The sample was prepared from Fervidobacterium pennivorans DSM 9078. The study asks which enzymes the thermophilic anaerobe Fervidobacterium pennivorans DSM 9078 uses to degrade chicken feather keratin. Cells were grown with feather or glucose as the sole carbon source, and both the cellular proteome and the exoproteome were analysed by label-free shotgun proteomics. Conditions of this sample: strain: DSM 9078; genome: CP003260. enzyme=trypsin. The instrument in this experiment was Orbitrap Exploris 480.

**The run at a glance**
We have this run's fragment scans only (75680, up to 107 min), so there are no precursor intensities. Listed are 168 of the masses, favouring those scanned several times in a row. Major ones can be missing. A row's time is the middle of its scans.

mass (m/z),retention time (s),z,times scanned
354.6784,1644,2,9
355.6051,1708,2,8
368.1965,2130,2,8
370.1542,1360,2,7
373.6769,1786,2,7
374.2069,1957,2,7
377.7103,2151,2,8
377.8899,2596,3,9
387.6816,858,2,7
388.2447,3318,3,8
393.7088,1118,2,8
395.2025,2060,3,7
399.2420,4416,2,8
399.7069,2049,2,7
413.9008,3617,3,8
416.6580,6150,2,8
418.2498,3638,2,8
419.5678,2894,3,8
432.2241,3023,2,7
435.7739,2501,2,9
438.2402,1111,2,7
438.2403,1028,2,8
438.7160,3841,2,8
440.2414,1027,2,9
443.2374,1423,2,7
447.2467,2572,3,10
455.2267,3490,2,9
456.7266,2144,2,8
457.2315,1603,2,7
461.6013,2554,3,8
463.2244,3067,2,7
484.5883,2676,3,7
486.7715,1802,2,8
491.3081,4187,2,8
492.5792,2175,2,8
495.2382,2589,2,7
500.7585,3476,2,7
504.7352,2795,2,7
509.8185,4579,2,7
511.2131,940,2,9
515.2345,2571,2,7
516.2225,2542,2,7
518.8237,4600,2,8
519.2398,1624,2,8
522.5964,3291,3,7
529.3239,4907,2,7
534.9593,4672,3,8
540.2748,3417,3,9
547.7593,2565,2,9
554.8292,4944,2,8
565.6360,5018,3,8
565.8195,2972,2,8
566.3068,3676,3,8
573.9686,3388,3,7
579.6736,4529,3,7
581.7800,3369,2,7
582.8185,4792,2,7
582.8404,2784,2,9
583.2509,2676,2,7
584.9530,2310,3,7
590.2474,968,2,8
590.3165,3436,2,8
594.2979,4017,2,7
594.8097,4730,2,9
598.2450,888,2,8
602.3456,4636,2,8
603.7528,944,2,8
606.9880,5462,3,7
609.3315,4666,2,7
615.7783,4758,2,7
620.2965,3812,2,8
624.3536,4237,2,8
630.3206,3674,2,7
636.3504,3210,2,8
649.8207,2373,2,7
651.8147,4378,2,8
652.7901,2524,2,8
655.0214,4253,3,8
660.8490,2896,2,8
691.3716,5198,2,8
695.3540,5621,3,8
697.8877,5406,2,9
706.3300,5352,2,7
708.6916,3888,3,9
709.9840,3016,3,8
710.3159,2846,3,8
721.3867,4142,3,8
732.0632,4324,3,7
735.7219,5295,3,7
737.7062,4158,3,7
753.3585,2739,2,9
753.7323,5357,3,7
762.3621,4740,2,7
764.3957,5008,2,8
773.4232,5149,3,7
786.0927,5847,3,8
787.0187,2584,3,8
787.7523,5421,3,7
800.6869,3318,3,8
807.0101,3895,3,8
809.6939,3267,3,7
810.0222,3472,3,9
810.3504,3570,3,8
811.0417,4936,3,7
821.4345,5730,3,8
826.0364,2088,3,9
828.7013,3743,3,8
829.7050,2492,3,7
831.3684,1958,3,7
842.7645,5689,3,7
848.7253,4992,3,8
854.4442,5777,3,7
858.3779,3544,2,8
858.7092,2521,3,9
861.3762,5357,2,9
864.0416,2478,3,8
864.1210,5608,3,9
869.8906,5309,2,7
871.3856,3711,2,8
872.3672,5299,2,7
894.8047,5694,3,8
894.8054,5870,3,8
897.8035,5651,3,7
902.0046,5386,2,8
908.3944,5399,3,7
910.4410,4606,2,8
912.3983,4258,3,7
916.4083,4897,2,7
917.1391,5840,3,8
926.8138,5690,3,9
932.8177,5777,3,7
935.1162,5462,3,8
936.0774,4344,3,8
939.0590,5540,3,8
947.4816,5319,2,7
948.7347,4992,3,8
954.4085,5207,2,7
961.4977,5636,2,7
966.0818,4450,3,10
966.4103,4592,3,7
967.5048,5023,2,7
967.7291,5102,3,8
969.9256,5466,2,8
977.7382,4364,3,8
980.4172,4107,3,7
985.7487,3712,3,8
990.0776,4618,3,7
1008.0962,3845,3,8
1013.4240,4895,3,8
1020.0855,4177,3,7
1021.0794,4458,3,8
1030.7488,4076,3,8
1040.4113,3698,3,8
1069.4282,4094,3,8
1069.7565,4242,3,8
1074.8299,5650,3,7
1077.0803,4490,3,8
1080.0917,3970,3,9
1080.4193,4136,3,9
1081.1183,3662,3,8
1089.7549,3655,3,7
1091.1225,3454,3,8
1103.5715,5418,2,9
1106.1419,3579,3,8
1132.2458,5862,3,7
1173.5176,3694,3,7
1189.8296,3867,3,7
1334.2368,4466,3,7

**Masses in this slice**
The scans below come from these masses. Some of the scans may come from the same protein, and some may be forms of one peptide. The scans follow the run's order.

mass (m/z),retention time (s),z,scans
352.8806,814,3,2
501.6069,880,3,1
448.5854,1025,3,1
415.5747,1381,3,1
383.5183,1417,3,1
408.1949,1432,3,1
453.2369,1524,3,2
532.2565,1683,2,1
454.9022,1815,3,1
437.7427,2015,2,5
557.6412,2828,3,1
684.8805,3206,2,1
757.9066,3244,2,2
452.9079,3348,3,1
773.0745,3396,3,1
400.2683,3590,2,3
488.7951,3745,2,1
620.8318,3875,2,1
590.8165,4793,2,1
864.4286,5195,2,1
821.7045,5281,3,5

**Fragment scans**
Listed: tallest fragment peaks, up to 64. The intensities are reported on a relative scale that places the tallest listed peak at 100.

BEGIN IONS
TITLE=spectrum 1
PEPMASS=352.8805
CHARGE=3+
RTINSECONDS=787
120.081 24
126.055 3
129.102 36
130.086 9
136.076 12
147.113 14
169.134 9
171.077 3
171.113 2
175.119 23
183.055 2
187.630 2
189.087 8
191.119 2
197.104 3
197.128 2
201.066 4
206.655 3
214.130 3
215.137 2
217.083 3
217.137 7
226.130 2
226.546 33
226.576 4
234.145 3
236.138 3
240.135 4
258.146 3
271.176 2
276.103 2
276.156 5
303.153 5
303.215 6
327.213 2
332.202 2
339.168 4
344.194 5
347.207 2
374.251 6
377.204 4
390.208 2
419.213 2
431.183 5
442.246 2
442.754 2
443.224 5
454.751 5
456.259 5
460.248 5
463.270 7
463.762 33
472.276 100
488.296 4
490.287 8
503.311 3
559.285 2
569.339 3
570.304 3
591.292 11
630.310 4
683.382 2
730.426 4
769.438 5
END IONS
Best hit: IGRLENAKR (very high, 99%)
Source protein: GTPase, probable translation factor (Ferpe_1263, H9UCV0)
Fragment annotation: 171.11 is b2; 175.12 is y1; 187.63 is y3++; 214.13 is internal GR; 236.14 is y4-NH3++; 303.22 is y2; 327.21 is b3; 347.21 is parent-NH3+++; 374.25 is y3; 443.22 is internal ENAK; 456.26 is internal GRLE; 463.27 is y8-H2O++; 463.76 is y8-NH3++; 472.28 is y8++; 488.30 is y4; 569.34 is b5; 683.38 is b6; 730.43 is y6

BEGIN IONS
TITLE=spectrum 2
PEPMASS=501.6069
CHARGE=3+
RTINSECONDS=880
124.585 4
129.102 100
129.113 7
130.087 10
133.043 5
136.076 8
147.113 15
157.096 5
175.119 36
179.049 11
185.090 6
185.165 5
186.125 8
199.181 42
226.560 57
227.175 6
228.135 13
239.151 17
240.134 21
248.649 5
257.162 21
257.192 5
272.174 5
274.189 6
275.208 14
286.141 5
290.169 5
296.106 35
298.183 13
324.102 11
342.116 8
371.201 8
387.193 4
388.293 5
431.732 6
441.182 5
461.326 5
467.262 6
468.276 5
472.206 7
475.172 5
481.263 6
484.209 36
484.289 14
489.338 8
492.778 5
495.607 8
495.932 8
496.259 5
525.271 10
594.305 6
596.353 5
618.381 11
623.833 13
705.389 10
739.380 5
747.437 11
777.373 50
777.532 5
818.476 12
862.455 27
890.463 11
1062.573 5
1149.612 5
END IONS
Best hit: QKPSTVDEETIKK (very high, 99%)
Source protein: Uncharacterized protein (Ferpe_0597, H9UB34)
Fragment annotation: 129.10 is y1-H2O; 130.09 is y1-NH3; 147.11 is y1; 239.15 is b2-H2O; 240.13 is b2-NH3; 257.16 is b2; 275.21 is y2; 286.14 is internal PST; 388.29 is y3; 431.73 is y7++; 475.17 is internal DEET; 481.26 is y8++; 489.34 is y4; 495.61 is parent-H2O+++; 495.93 is parent-NH3+++; 525.27 is b5-NH3; 618.38 is y5; 623.83 is y11++; 747.44 is y6; 862.46 is y7; 1062.57 is y9; 1149.61 is y10

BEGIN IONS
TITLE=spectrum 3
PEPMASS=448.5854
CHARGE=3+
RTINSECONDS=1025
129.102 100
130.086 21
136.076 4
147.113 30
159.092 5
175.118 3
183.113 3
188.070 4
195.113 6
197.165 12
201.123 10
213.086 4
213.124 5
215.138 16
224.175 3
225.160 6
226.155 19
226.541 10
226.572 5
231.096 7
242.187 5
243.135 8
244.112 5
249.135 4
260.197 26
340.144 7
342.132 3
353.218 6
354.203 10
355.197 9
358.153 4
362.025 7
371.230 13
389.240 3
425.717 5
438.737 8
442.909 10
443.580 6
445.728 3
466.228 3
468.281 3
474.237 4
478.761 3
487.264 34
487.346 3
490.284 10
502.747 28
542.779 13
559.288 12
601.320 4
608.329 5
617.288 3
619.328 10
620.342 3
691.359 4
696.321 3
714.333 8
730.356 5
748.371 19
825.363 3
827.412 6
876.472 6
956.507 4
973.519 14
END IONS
Best hit: KLEPKEETELK (very high, 99%)
Source protein: GTPase, probable translation factor (Ferpe_1263, H9UCV0)
Fragment annotation: 129.10 is y1-H2O; 130.09 is y1-NH3; 147.11 is y1; 213.09 is internal ET-H2O; 215.14 is internal LE-CO; 224.18 is b2-H2O; 225.16 is b2-NH3; 226.16 is internal PK; 231.10 is internal ET; 242.19 is b2; 243.14 is internal LE; 260.20 is y2; 353.22 is b3-H2O; 354.20 is b3-NH3; 355.20 is internal EPK; 371.23 is b3; 389.24 is y3; 438.74 is y7++; 442.91 is parent-NH3+++; 468.28 is b4; 487.26 is y8++; 490.28 is y4; 542.78 is b9++; 601.32 is y5-H2O; 608.33 is y10++; 619.33 is y5; 714.33 is internal PKEETE; 730.36 is y6-H2O; 748.37 is y6; 876.47 is y7; 973.52 is y8

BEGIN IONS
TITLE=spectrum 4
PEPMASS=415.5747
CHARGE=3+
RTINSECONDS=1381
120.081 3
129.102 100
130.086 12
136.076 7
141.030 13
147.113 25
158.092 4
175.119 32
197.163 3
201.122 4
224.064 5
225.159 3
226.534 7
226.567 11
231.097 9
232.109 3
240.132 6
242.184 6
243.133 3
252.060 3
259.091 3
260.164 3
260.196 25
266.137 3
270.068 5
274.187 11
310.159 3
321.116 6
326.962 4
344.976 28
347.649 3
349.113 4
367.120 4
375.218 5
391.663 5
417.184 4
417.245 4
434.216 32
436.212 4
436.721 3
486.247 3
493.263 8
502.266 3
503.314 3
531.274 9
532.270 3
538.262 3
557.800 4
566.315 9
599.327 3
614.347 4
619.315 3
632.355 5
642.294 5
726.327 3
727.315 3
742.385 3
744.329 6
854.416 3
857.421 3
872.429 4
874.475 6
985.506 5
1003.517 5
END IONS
Best hit: LKEELEKDLK (very high, 99%)
Source protein: Uncharacterized protein (Ferpe_0597, H9UB34)
Fragment annotation: 129.10 is y1-H2O; 130.09 is y1-NH3; 147.11 is y1; 225.16 is b2-NH3; 242.18 is b2; 260.20 is y2; 375.22 is y3; 493.26 is b8++; 502.27 is y8++; 503.31 is y4; 557.80 is y9-NH3++; 566.32 is y9++; 614.35 is y5-H2O; 632.36 is y5; 742.39 is b6; 874.48 is y7; 985.51 is b8; 1003.52 is y8

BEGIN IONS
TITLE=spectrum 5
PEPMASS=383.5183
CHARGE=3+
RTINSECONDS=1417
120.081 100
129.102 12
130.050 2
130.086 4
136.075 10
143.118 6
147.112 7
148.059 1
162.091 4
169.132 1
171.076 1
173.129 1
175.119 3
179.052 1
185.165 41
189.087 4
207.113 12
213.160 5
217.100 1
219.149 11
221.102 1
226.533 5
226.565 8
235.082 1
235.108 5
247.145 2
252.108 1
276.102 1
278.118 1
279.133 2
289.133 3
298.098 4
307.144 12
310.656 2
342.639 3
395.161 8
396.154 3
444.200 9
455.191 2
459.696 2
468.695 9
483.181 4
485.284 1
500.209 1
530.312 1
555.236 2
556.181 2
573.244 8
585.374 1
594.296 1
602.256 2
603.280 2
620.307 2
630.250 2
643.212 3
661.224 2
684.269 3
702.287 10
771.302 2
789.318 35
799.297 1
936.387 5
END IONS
Best hit: LVFSEEHC(+57.02)K (very high, 99%)
Source protein: Uncharacterized protein (Ferpe_0597, H9UB34)
Fragment annotation: 120.08 is immonium F; 129.10 is y1-H2O; 130.09 is y1-NH3; 147.11 is y1; 185.17 is a2; 207.11 is internal FS-CO; 213.16 is b2; 219.15 is internal VF-CO; 235.11 is internal FS; 247.15 is internal VF; 278.12 is y4-H2O++; 289.13 is y2-H2O; 298.10 is internal HC(+57.02); 307.14 is y2; 342.64 is y5-H2O++; 395.16 is y6++; 444.20 is y3; 459.70 is y7-H2O++; 468.70 is y7++; 483.18 is internal SEEH; 555.24 is y4-H2O; 556.18 is internal EEHC(+57.02); 573.24 is y4; 684.27 is y5-H2O; 702.29 is y5; 771.30 is y6-H2O; 789.32 is y6; 936.39 is y7

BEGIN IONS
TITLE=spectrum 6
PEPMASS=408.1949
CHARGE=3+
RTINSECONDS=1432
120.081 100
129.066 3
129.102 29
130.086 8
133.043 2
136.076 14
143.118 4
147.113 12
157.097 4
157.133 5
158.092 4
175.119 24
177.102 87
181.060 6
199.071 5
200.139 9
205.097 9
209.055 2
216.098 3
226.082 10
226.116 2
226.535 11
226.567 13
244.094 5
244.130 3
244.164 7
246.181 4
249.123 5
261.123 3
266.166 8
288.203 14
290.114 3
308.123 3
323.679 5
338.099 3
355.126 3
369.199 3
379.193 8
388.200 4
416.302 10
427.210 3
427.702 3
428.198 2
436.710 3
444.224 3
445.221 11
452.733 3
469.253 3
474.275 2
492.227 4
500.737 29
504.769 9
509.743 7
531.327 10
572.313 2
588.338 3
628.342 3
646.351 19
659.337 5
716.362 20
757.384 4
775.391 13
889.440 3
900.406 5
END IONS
Best hit: GFENEDDKLR (very high, 99%)
Source protein: Uncharacterized protein (Ferpe_0597, H9UB34)
Fragment annotation: 120.08 is immonium F; 158.09 is y1-NH3; 175.12 is y1; 177.10 is a2; 200.14 is y3-NH3++; 205.10 is b2; 216.10 is internal EN-CO; 226.08 is internal EN-H2O; 244.09 is internal EN; 244.13 is internal DK; 266.17 is y4++; 288.20 is y2; 323.68 is y5++; 379.19 is y6-H2O++; 388.20 is y6++; 416.30 is y3; 436.71 is y7-NH3++; 445.22 is y7++; 500.74 is y8-H2O++; 509.74 is y8++; 531.33 is y4; 628.34 is y5-H2O; 646.35 is y5; 757.38 is y6-H2O; 775.39 is y6; 889.44 is y7

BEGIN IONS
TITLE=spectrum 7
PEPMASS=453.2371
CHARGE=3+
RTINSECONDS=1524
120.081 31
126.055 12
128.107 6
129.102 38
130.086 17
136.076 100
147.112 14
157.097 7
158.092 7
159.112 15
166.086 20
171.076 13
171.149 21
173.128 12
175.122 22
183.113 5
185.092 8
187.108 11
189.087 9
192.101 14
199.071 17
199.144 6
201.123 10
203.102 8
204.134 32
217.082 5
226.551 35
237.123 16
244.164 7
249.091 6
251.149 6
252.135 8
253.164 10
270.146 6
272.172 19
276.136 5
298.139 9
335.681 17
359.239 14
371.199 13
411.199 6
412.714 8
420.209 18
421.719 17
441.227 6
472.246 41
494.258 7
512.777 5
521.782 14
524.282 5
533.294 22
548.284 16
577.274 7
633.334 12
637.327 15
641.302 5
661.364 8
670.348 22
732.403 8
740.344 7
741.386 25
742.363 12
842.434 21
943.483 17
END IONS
Best hit: ESVVTTAHLSEGK (very high, 99%)
Source protein: Uncharacterized protein (Ferpe_0597, H9UB34)
Fragment annotation: 129.10 is y1-H2O; 130.09 is y1-NH3; 147.11 is y1; 187.11 is y2-NH3; 189.09 is a2; 199.07 is b2-H2O; 204.13 is y2; 217.08 is b2; 298.14 is b3-H2O; 335.68 is y6++; 371.20 is y7++; 411.20 is internal TTAH; 412.71 is y8-H2O++; 420.21 is y4; 421.72 is y8++; 472.25 is y9++; 512.78 is y10-H2O++; 521.78 is y10++; 533.29 is y5; 670.35 is y6; 741.39 is y7; 842.43 is y8; 943.48 is y9
Likely co-fragmented peptide: LRYDIAR [z=2] - 359.24 is y3; 548.28 is b4; 637.33 is y5; 661.36 is b5; 732.40 is b6

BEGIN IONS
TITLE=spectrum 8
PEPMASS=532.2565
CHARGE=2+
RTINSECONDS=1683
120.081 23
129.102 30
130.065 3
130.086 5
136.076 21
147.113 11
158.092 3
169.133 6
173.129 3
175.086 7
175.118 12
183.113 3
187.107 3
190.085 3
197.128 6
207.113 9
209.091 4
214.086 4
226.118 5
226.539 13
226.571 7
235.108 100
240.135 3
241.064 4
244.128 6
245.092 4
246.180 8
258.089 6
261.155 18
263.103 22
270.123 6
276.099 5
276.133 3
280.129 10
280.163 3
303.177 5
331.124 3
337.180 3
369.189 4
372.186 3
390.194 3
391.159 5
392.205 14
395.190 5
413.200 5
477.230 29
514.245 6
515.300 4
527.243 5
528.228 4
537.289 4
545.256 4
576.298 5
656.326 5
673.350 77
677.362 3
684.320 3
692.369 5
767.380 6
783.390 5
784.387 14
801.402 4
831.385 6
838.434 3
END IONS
Best hit: DFQPVSENK (very high, 99%)
Source protein: Uncharacterized protein (Ferpe_0597, H9UB34)
Fragment annotation: 120.08 is immonium F; 129.10 is y1-H2O; 130.09 is y1-NH3; 147.11 is y1; 169.13 is internal PV-CO; 187.11 is internal VS; 197.13 is internal PV; 226.12 is internal QP; 235.11 is a2; 244.13 is y2-NH3; 245.09 is b2-H2O; 261.16 is y2; 263.10 is b2; 276.13 is internal FQ; 331.12 is internal SEN; 337.18 is y6++; 372.19 is y3-H2O; 390.19 is y3; 391.16 is b3; 392.21 is y7-H2O++; 413.20 is internal PVSE; 477.23 is y4; 527.24 is internal PVSEN; 576.30 is y5; 656.33 is y6-NH3; 673.35 is y6; 784.39 is y7-NH3; 801.40 is y7

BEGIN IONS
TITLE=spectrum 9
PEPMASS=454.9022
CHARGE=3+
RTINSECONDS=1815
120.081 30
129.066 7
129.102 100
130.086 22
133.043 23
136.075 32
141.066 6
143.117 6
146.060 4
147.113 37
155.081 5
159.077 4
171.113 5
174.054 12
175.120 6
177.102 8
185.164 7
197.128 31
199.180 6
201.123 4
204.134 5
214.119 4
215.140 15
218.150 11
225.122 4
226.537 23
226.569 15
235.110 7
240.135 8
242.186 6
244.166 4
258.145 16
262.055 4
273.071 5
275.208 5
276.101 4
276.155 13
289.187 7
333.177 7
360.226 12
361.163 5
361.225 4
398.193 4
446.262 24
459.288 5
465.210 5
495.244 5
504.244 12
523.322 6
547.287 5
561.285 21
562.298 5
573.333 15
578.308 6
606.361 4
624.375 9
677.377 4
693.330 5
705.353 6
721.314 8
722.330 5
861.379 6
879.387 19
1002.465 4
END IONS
Best hit: ELLKGTC(+57.02)DGIEK (very high, 99%)
Source protein: Uncharacterized protein (Ferpe_0597, H9UB34)
Fragment annotation: 129.10 is y1-H2O; 130.09 is y1-NH3; 133.04 is immonium C(cam); 147.11 is y1; 215.14 is a2; 225.12 is b2-H2O; 258.15 is y2-H2O; 276.16 is y2; 361.16 is y6++; 446.26 is y4; 495.24 is y9-H2O++; 504.24 is y9++; 523.32 is b5-H2O; 561.29 is y5; 624.38 is b6-H2O; 721.31 is y6; 861.38 is y8-H2O; 879.39 is y8

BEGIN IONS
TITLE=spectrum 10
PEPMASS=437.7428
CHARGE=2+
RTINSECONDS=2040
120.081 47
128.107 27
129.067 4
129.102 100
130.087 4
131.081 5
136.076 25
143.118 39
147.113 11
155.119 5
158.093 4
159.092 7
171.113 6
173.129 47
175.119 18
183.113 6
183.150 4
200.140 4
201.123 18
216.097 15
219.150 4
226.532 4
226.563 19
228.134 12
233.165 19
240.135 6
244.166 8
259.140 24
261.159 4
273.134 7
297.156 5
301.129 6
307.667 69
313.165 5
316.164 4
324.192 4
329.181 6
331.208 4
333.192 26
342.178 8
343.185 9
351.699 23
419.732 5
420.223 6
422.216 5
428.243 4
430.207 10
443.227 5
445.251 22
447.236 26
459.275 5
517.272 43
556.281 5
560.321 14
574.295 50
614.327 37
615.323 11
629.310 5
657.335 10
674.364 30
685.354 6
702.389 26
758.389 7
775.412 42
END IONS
Best hit: VTNINWK (very high, 99%)
Source protein: Uncharacterized protein (Ferpe_0597, H9UB34)
Fragment annotation: 129.10 is y1-H2O; 130.09 is y1-NH3; 147.11 is y1; 159.09 is immonium W; 173.13 is a2; 183.11 is b2-H2O; 201.12 is b2; 297.16 is b3-H2O; 316.16 is y2-NH3; 329.18 is internal TNI; 333.19 is y2; 342.18 is internal NIN; 430.21 is y3-NH3; 443.23 is internal TNIN; 447.24 is y3; 560.32 is y4; 657.34 is y5-NH3; 674.36 is y5; 758.39 is y6-NH3; 775.41 is y6

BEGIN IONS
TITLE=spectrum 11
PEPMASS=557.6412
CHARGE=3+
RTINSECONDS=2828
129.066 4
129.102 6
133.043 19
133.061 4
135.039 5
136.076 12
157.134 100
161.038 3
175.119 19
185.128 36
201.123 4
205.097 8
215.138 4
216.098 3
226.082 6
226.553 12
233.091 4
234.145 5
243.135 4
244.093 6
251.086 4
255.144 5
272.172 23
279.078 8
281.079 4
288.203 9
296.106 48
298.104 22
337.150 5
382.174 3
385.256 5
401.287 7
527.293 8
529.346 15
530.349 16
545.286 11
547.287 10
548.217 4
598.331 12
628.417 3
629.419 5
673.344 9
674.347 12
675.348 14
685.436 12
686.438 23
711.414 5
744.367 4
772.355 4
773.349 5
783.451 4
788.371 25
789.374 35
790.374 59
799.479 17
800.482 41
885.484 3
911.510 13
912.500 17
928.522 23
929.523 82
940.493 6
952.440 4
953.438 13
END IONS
Best hit: RIQEALENEQLLSK (high, 90%)
Source protein: GTPase, probable translation factor (Ferpe_1263, H9UCV0)
Fragment annotation: 129.10 is y1-H2O; 234.15 is y2; 255.14 is b4-H2O++; 527.29 is b4; 598.33 is b5; 711.41 is b6

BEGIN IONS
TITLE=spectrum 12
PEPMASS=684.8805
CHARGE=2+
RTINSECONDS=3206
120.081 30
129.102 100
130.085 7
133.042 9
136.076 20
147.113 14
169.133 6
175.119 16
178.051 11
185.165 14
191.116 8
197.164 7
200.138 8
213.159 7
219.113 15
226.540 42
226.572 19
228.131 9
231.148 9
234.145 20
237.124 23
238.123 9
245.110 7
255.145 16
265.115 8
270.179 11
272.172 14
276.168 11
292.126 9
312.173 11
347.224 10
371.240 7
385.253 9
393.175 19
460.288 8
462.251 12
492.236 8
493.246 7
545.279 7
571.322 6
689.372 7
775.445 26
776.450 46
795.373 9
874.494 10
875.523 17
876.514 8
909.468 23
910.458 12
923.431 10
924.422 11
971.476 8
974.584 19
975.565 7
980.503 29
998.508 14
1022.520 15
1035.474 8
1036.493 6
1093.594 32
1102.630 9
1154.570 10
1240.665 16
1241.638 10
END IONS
Best hit: KFLAGYQVDLSK (very high, 99%)
Source protein: Uncharacterized protein (Ferpe_0597, H9UB34)
Fragment annotation: 120.08 is immonium F; 129.10 is y1-H2O; 130.09 is y1-NH3; 136.08 is immonium Y; 147.11 is y1; 234.15 is y2; 276.17 is b2; 292.13 is internal AGY; 347.22 is y3; 371.24 is b3-H2O; 460.29 is b4; 462.25 is y4; 689.37 is y6; 909.47 is y8; 980.50 is y9; 1022.52 is b9; 1093.59 is y10; 1240.67 is y11

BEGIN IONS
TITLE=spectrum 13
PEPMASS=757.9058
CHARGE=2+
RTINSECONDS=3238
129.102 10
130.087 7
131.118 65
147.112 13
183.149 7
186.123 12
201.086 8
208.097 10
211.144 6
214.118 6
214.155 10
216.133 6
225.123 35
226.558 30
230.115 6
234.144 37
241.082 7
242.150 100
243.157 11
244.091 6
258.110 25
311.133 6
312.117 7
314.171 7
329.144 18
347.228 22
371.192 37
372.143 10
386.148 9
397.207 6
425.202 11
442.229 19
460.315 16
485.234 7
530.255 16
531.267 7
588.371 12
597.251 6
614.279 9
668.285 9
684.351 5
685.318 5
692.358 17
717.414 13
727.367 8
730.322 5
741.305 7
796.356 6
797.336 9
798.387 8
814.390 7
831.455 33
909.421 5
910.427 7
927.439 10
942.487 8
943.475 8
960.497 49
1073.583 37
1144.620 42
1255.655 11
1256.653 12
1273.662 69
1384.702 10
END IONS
Compared with scan 11, this peptide measures about 156.10 Da lighter. The peaks in common include that scan's y2. Shifted by that mass: that scan's b4 to 371.19 (b3 here), b5 to 442.23 (b4 here).
Best hit: IQEALENEQLLSK (very high, 99%)
Source protein: GTPase, probable translation factor (Ferpe_1263, H9UCV0)
Fragment annotation: 129.10 is y1-H2O; 130.09 is y1-NH3; 147.11 is y1; 201.09 is internal EA; 214.16 is a2; 216.13 is y2-H2O; 225.12 is b2-NH3; 230.12 is internal QE-CO; 234.14 is y2; 242.15 is b2; 244.09 is internal EN; 258.11 is internal QE; 311.13 is internal QEA-H2O; 314.17 is internal EAL; 329.14 is internal QEA; 347.23 is y3; 371.19 is b3; 425.20 is b4-NH3; 442.23 is b4; 460.32 is y4; 485.23 is internal NEQL; 588.37 is y5; 684.35 is b6; 692.36 is y12-H2O++; 717.41 is y6; 831.46 is y7; 909.42 is b8-H2O; 927.44 is b8; 942.49 is y8-H2O; 943.48 is y8-NH3; 960.50 is y8; 1073.58 is y9; 1144.62 is y10; 1255.66 is y11-H2O; 1256.65 is y11-H2O 13C; 1273.66 is y11; 1384.70 is y12-NH3

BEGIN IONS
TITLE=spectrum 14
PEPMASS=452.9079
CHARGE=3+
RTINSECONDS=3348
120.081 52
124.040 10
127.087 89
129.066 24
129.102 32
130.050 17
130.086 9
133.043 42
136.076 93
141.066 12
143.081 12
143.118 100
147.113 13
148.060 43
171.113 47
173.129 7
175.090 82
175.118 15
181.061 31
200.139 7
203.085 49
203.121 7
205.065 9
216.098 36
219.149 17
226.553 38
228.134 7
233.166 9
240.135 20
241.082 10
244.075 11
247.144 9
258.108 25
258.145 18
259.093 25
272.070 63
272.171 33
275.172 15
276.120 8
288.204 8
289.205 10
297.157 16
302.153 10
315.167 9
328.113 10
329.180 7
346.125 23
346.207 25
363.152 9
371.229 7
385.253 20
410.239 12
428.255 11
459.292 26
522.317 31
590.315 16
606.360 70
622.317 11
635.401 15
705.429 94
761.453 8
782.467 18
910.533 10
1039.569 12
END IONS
Best hit: IGM(+15.99)EQFIHLPR (very high, 99%)
Source protein: Uncharacterized protein (Ferpe_0597, H9UB34)
Fragment annotation: 120.08 is immonium F; 143.12 is a2; 171.11 is b2; 175.12 is y1; 272.17 is y2; 385.25 is y3; 522.32 is y4; 590.32 is y10-CH4SO++; 622.32 is y10++; 635.40 is y5; 782.47 is y6; 910.53 is y7; 1039.57 is y8

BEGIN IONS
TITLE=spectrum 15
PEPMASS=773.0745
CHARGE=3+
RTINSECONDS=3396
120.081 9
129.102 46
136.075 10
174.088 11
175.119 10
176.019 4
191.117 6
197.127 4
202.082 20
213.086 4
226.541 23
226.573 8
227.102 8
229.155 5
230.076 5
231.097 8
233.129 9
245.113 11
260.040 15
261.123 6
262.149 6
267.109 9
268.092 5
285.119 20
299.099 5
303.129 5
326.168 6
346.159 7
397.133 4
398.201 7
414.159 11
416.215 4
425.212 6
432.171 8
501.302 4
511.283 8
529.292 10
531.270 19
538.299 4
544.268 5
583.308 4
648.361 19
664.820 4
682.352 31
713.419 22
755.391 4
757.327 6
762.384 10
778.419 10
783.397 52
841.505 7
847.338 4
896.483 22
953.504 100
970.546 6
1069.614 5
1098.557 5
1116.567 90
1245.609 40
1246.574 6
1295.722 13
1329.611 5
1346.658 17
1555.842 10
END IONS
Best hit: AFKNDSVPYPEVEKPIDQLK (high, 90%)
Source protein: GTPase, probable translation factor (Ferpe_1263, H9UCV0)
Fragment annotation: 120.08 is immonium F; 129.10 is y1-H2O; 136.08 is immonium Y; 191.12 is a2; 648.36 is y11++; 713.42 is y6; 762.38 is b7; 778.42 is y13++; 841.51 is y7; 970.55 is y8; 1069.61 is y9; 1295.72 is y11; 1555.84 is y13

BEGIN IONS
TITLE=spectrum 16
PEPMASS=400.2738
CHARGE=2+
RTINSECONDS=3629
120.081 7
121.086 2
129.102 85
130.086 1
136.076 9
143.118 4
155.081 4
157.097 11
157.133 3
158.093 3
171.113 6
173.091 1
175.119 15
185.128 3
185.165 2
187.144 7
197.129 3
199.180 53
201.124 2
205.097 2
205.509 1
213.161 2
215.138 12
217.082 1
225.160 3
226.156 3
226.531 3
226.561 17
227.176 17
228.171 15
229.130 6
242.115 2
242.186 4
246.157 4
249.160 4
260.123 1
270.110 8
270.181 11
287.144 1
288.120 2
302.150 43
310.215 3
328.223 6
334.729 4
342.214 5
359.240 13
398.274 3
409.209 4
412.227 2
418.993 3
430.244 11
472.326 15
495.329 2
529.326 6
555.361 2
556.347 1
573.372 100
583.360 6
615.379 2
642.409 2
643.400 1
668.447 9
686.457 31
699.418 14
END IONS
Best hit: ILTLLAR (very high, 99%)
Source protein: Uncharacterized protein (Ferpe_0597, H9UB34)
Fragment annotation: 157.13 is internal LA-CO; 158.09 is y1-NH3; 175.12 is y1; 185.13 is internal LA; 187.14 is internal LT-CO; 197.13 is internal LT-H2O; 199.18 is a2; 215.14 is internal LT; 227.18 is b2; 229.13 is y2-NH3; 246.16 is y2; 310.22 is b3-H2O; 328.22 is b3; 334.73 is y6-H2O++; 342.21 is y3-NH3; 359.24 is y3; 472.33 is y4; 555.36 is y5-H2O; 556.35 is y5-NH3; 573.37 is y5; 668.45 is y6-H2O; 686.46 is y6

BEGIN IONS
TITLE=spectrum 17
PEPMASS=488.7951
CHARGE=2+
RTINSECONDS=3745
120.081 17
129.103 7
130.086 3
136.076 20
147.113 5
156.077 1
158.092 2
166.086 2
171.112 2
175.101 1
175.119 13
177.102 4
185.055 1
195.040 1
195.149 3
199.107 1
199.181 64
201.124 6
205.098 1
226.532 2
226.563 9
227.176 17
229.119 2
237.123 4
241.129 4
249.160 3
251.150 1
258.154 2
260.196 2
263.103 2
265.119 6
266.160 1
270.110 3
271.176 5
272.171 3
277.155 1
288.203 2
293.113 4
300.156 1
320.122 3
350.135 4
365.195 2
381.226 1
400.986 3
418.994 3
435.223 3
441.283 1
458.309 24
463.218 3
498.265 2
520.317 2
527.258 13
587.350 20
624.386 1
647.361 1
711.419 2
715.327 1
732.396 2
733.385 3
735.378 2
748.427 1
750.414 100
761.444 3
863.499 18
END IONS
Best hit: IIYEGLIR (very high, 98%)
Source protein: Uncharacterized protein (Ferpe_0597, H9UB34)
Fragment annotation: 136.08 is immonium Y; 158.09 is y1-NH3; 171.11 is internal GL; 175.12 is y1; 199.18 is a2; 227.18 is b2; 249.16 is internal IY-CO; 265.12 is internal YE-CO; 271.18 is y2-NH3; 277.16 is internal IY; 288.20 is y2; 293.11 is internal YE; 300.16 is internal EGL; 350.14 is internal YEG; 441.28 is y4-NH3; 458.31 is y4; 463.22 is internal IYEG; 587.35 is y5; 733.39 is y6-NH3; 750.41 is y6; 863.50 is y7

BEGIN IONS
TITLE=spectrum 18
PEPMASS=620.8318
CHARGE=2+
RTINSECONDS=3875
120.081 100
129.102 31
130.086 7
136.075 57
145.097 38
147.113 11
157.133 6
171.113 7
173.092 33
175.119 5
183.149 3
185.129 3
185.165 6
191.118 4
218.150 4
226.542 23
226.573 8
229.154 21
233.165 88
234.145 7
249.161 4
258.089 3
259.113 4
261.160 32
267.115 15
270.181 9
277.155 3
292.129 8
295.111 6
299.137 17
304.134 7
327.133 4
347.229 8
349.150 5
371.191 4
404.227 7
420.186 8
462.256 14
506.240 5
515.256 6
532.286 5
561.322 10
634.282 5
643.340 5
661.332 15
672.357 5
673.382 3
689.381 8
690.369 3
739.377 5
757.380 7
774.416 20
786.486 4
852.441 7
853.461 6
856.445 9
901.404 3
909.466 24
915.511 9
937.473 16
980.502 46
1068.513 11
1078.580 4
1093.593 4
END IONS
Compared with scan 12, the neutral mass is about 128.10 Da lighter. Recurring here: that scan's y1, y2, y3, y4, y6, y8, y9 and y10.
Best hit: FLAGYQVDLSK (very high, 99%)
Source protein: Uncharacterized protein (Ferpe_0597, H9UB34)
Fragment annotation: 120.08 is immonium F; 129.10 is y1-H2O; 130.09 is y1-NH3; 136.08 is immonium Y; 147.11 is y1; 157.13 is internal LA-CO; 185.13 is internal LA; 233.17 is a2; 234.15 is y2; 261.16 is b2; 292.13 is internal YQ; 347.23 is y3; 349.15 is internal GYQ; 420.19 is internal AGYQ; 462.26 is y4; 561.32 is y5; 672.36 is y6-NH3; 689.38 is y6; 852.44 is y7; 909.47 is y8; 980.50 is y9; 1093.59 is y10

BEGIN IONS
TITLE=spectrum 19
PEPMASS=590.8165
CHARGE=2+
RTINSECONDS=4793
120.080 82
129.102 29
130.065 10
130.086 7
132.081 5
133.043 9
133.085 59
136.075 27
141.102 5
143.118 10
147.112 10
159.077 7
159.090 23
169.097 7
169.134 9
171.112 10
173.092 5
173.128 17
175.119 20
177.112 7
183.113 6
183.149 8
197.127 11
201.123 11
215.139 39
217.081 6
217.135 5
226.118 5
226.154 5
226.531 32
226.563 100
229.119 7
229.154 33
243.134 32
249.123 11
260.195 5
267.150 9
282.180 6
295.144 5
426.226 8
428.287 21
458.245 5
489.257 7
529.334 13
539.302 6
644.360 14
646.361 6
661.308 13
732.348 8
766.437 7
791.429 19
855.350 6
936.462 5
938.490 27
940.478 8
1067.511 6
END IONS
Best hit: LEFFDTPALK (very high, 99%)
Source protein: GTPase, probable translation factor (Ferpe_1263, H9UCV0)
Fragment annotation: 120.08 is immonium F; 129.10 is y1-H2O; 130.09 is y1-NH3; 147.11 is y1; 215.14 is a2; 243.13 is b2; 260.20 is y2; 282.18 is internal PAL; 428.29 is y4; 529.33 is y5; 644.36 is y6; 791.43 is y7; 938.49 is y8

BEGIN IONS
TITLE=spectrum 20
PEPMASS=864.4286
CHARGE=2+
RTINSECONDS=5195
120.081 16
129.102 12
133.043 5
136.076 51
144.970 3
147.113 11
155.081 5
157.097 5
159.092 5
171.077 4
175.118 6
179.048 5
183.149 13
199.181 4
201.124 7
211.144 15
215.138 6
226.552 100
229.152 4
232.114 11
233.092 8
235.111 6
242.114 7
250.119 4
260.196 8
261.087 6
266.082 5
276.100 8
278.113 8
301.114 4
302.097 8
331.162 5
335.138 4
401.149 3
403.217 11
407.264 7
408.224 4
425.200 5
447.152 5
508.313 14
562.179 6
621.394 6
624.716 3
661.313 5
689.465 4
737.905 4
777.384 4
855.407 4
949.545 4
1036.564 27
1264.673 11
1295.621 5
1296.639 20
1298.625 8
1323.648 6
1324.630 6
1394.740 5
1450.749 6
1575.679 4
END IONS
Best hit: YNGEDISQEAITFLK (very high, 99%)
Source protein: Uncharacterized protein (Ferpe_0597, H9UB34)
Fragment annotation: 120.08 is immonium F; 129.10 is y1-H2O; 136.08 is immonium Y; 147.11 is y1; 250.12 is a2; 260.20 is y2; 261.09 is b2-NH3; 278.11 is b2; 301.11 is internal NGE; 302.10 is internal GED; 335.14 is b3; 407.26 is y3; 447.15 is b4-NH3; 508.31 is y4; 562.18 is b5-NH3; 621.39 is y5; 1036.56 is y9; 1264.67 is y11; 1450.75 is y13

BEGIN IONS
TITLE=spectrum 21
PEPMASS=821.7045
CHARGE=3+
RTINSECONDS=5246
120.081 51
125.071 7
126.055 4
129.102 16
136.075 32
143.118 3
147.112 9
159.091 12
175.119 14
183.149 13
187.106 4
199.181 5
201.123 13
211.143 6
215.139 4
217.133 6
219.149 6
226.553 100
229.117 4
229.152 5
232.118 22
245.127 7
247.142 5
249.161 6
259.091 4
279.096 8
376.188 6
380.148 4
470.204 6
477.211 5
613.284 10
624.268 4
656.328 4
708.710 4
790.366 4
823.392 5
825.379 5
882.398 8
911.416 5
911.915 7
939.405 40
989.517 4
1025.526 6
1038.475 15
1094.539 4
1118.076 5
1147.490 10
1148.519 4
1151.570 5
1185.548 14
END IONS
Best hit: unknown

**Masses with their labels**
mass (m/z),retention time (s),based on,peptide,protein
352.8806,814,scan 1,IGRLENAKR,"GTPase, probable translation factor (H9UCV0)"
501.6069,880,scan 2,QKPSTVDEETIKK,Uncharacterized protein (H9UB34)
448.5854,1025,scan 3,KLEPKEETELK,"GTPase, probable translation factor (H9UCV0)"
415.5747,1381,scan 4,LKEELEKDLK,Uncharacterized protein (H9UB34)
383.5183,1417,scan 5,LVFSEEHC(+57.02)K,Uncharacterized protein (H9UB34)
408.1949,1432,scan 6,GFENEDDKLR,Uncharacterized protein (H9UB34)
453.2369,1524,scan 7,ESVVTTAHLSEGK,Uncharacterized protein (H9UB34)
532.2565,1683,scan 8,DFQPVSENK,Uncharacterized protein (H9UB34)
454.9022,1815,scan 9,ELLKGTC(+57.02)DGIEK,Uncharacterized protein (H9UB34)
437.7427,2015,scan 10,VTNINWK,Uncharacterized protein (H9UB34)
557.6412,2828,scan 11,RIQEALENEQLLSK,"GTPase, probable translation factor (H9UCV0)"
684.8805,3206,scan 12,KFLAGYQVDLSK,Uncharacterized protein (H9UB34)
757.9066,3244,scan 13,IQEALENEQLLSK,"GTPase, probable translation factor (H9UCV0)"
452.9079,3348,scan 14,IGM(+15.99)EQFIHLPR,Uncharacterized protein (H9UB34)
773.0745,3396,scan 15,AFKNDSVPYPEVEKPIDQLK,"GTPase, probable translation factor (H9UCV0)"
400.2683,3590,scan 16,ILTLLAR,Uncharacterized protein (H9UB34)
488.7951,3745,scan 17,IIYEGLIR,Uncharacterized protein (H9UB34)
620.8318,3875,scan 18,FLAGYQVDLSK,Uncharacterized protein (H9UB34)
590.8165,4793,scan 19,LEFFDTPALK,"GTPase, probable translation factor (H9UCV0)"
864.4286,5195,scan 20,YNGEDISQEAITFLK,Uncharacterized protein (H9UB34)
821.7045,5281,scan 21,unassigned,-

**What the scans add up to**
- Scans 1, 3, 11, 13, 15 and 19: 6 peptides of GTPase, probable translation factor (Ferpe_1263, H9UCV0). These scans cover residues 61-70, 96-115, 133-152 and 156-169 of its 354 residues.
- Scans 2, 4, 5, 6, 7, 8, 9, 10, 12, 14, 16, 17, 18 and 20: 14 peptides of Uncharacterized protein (Ferpe_0597, H9UB34). These scans cover residues 4-13, 18-27, 40-52, 55-67, 97-111, 142-156, 172-190, 274-285, 338-357 and 383-391 of its 398 residues.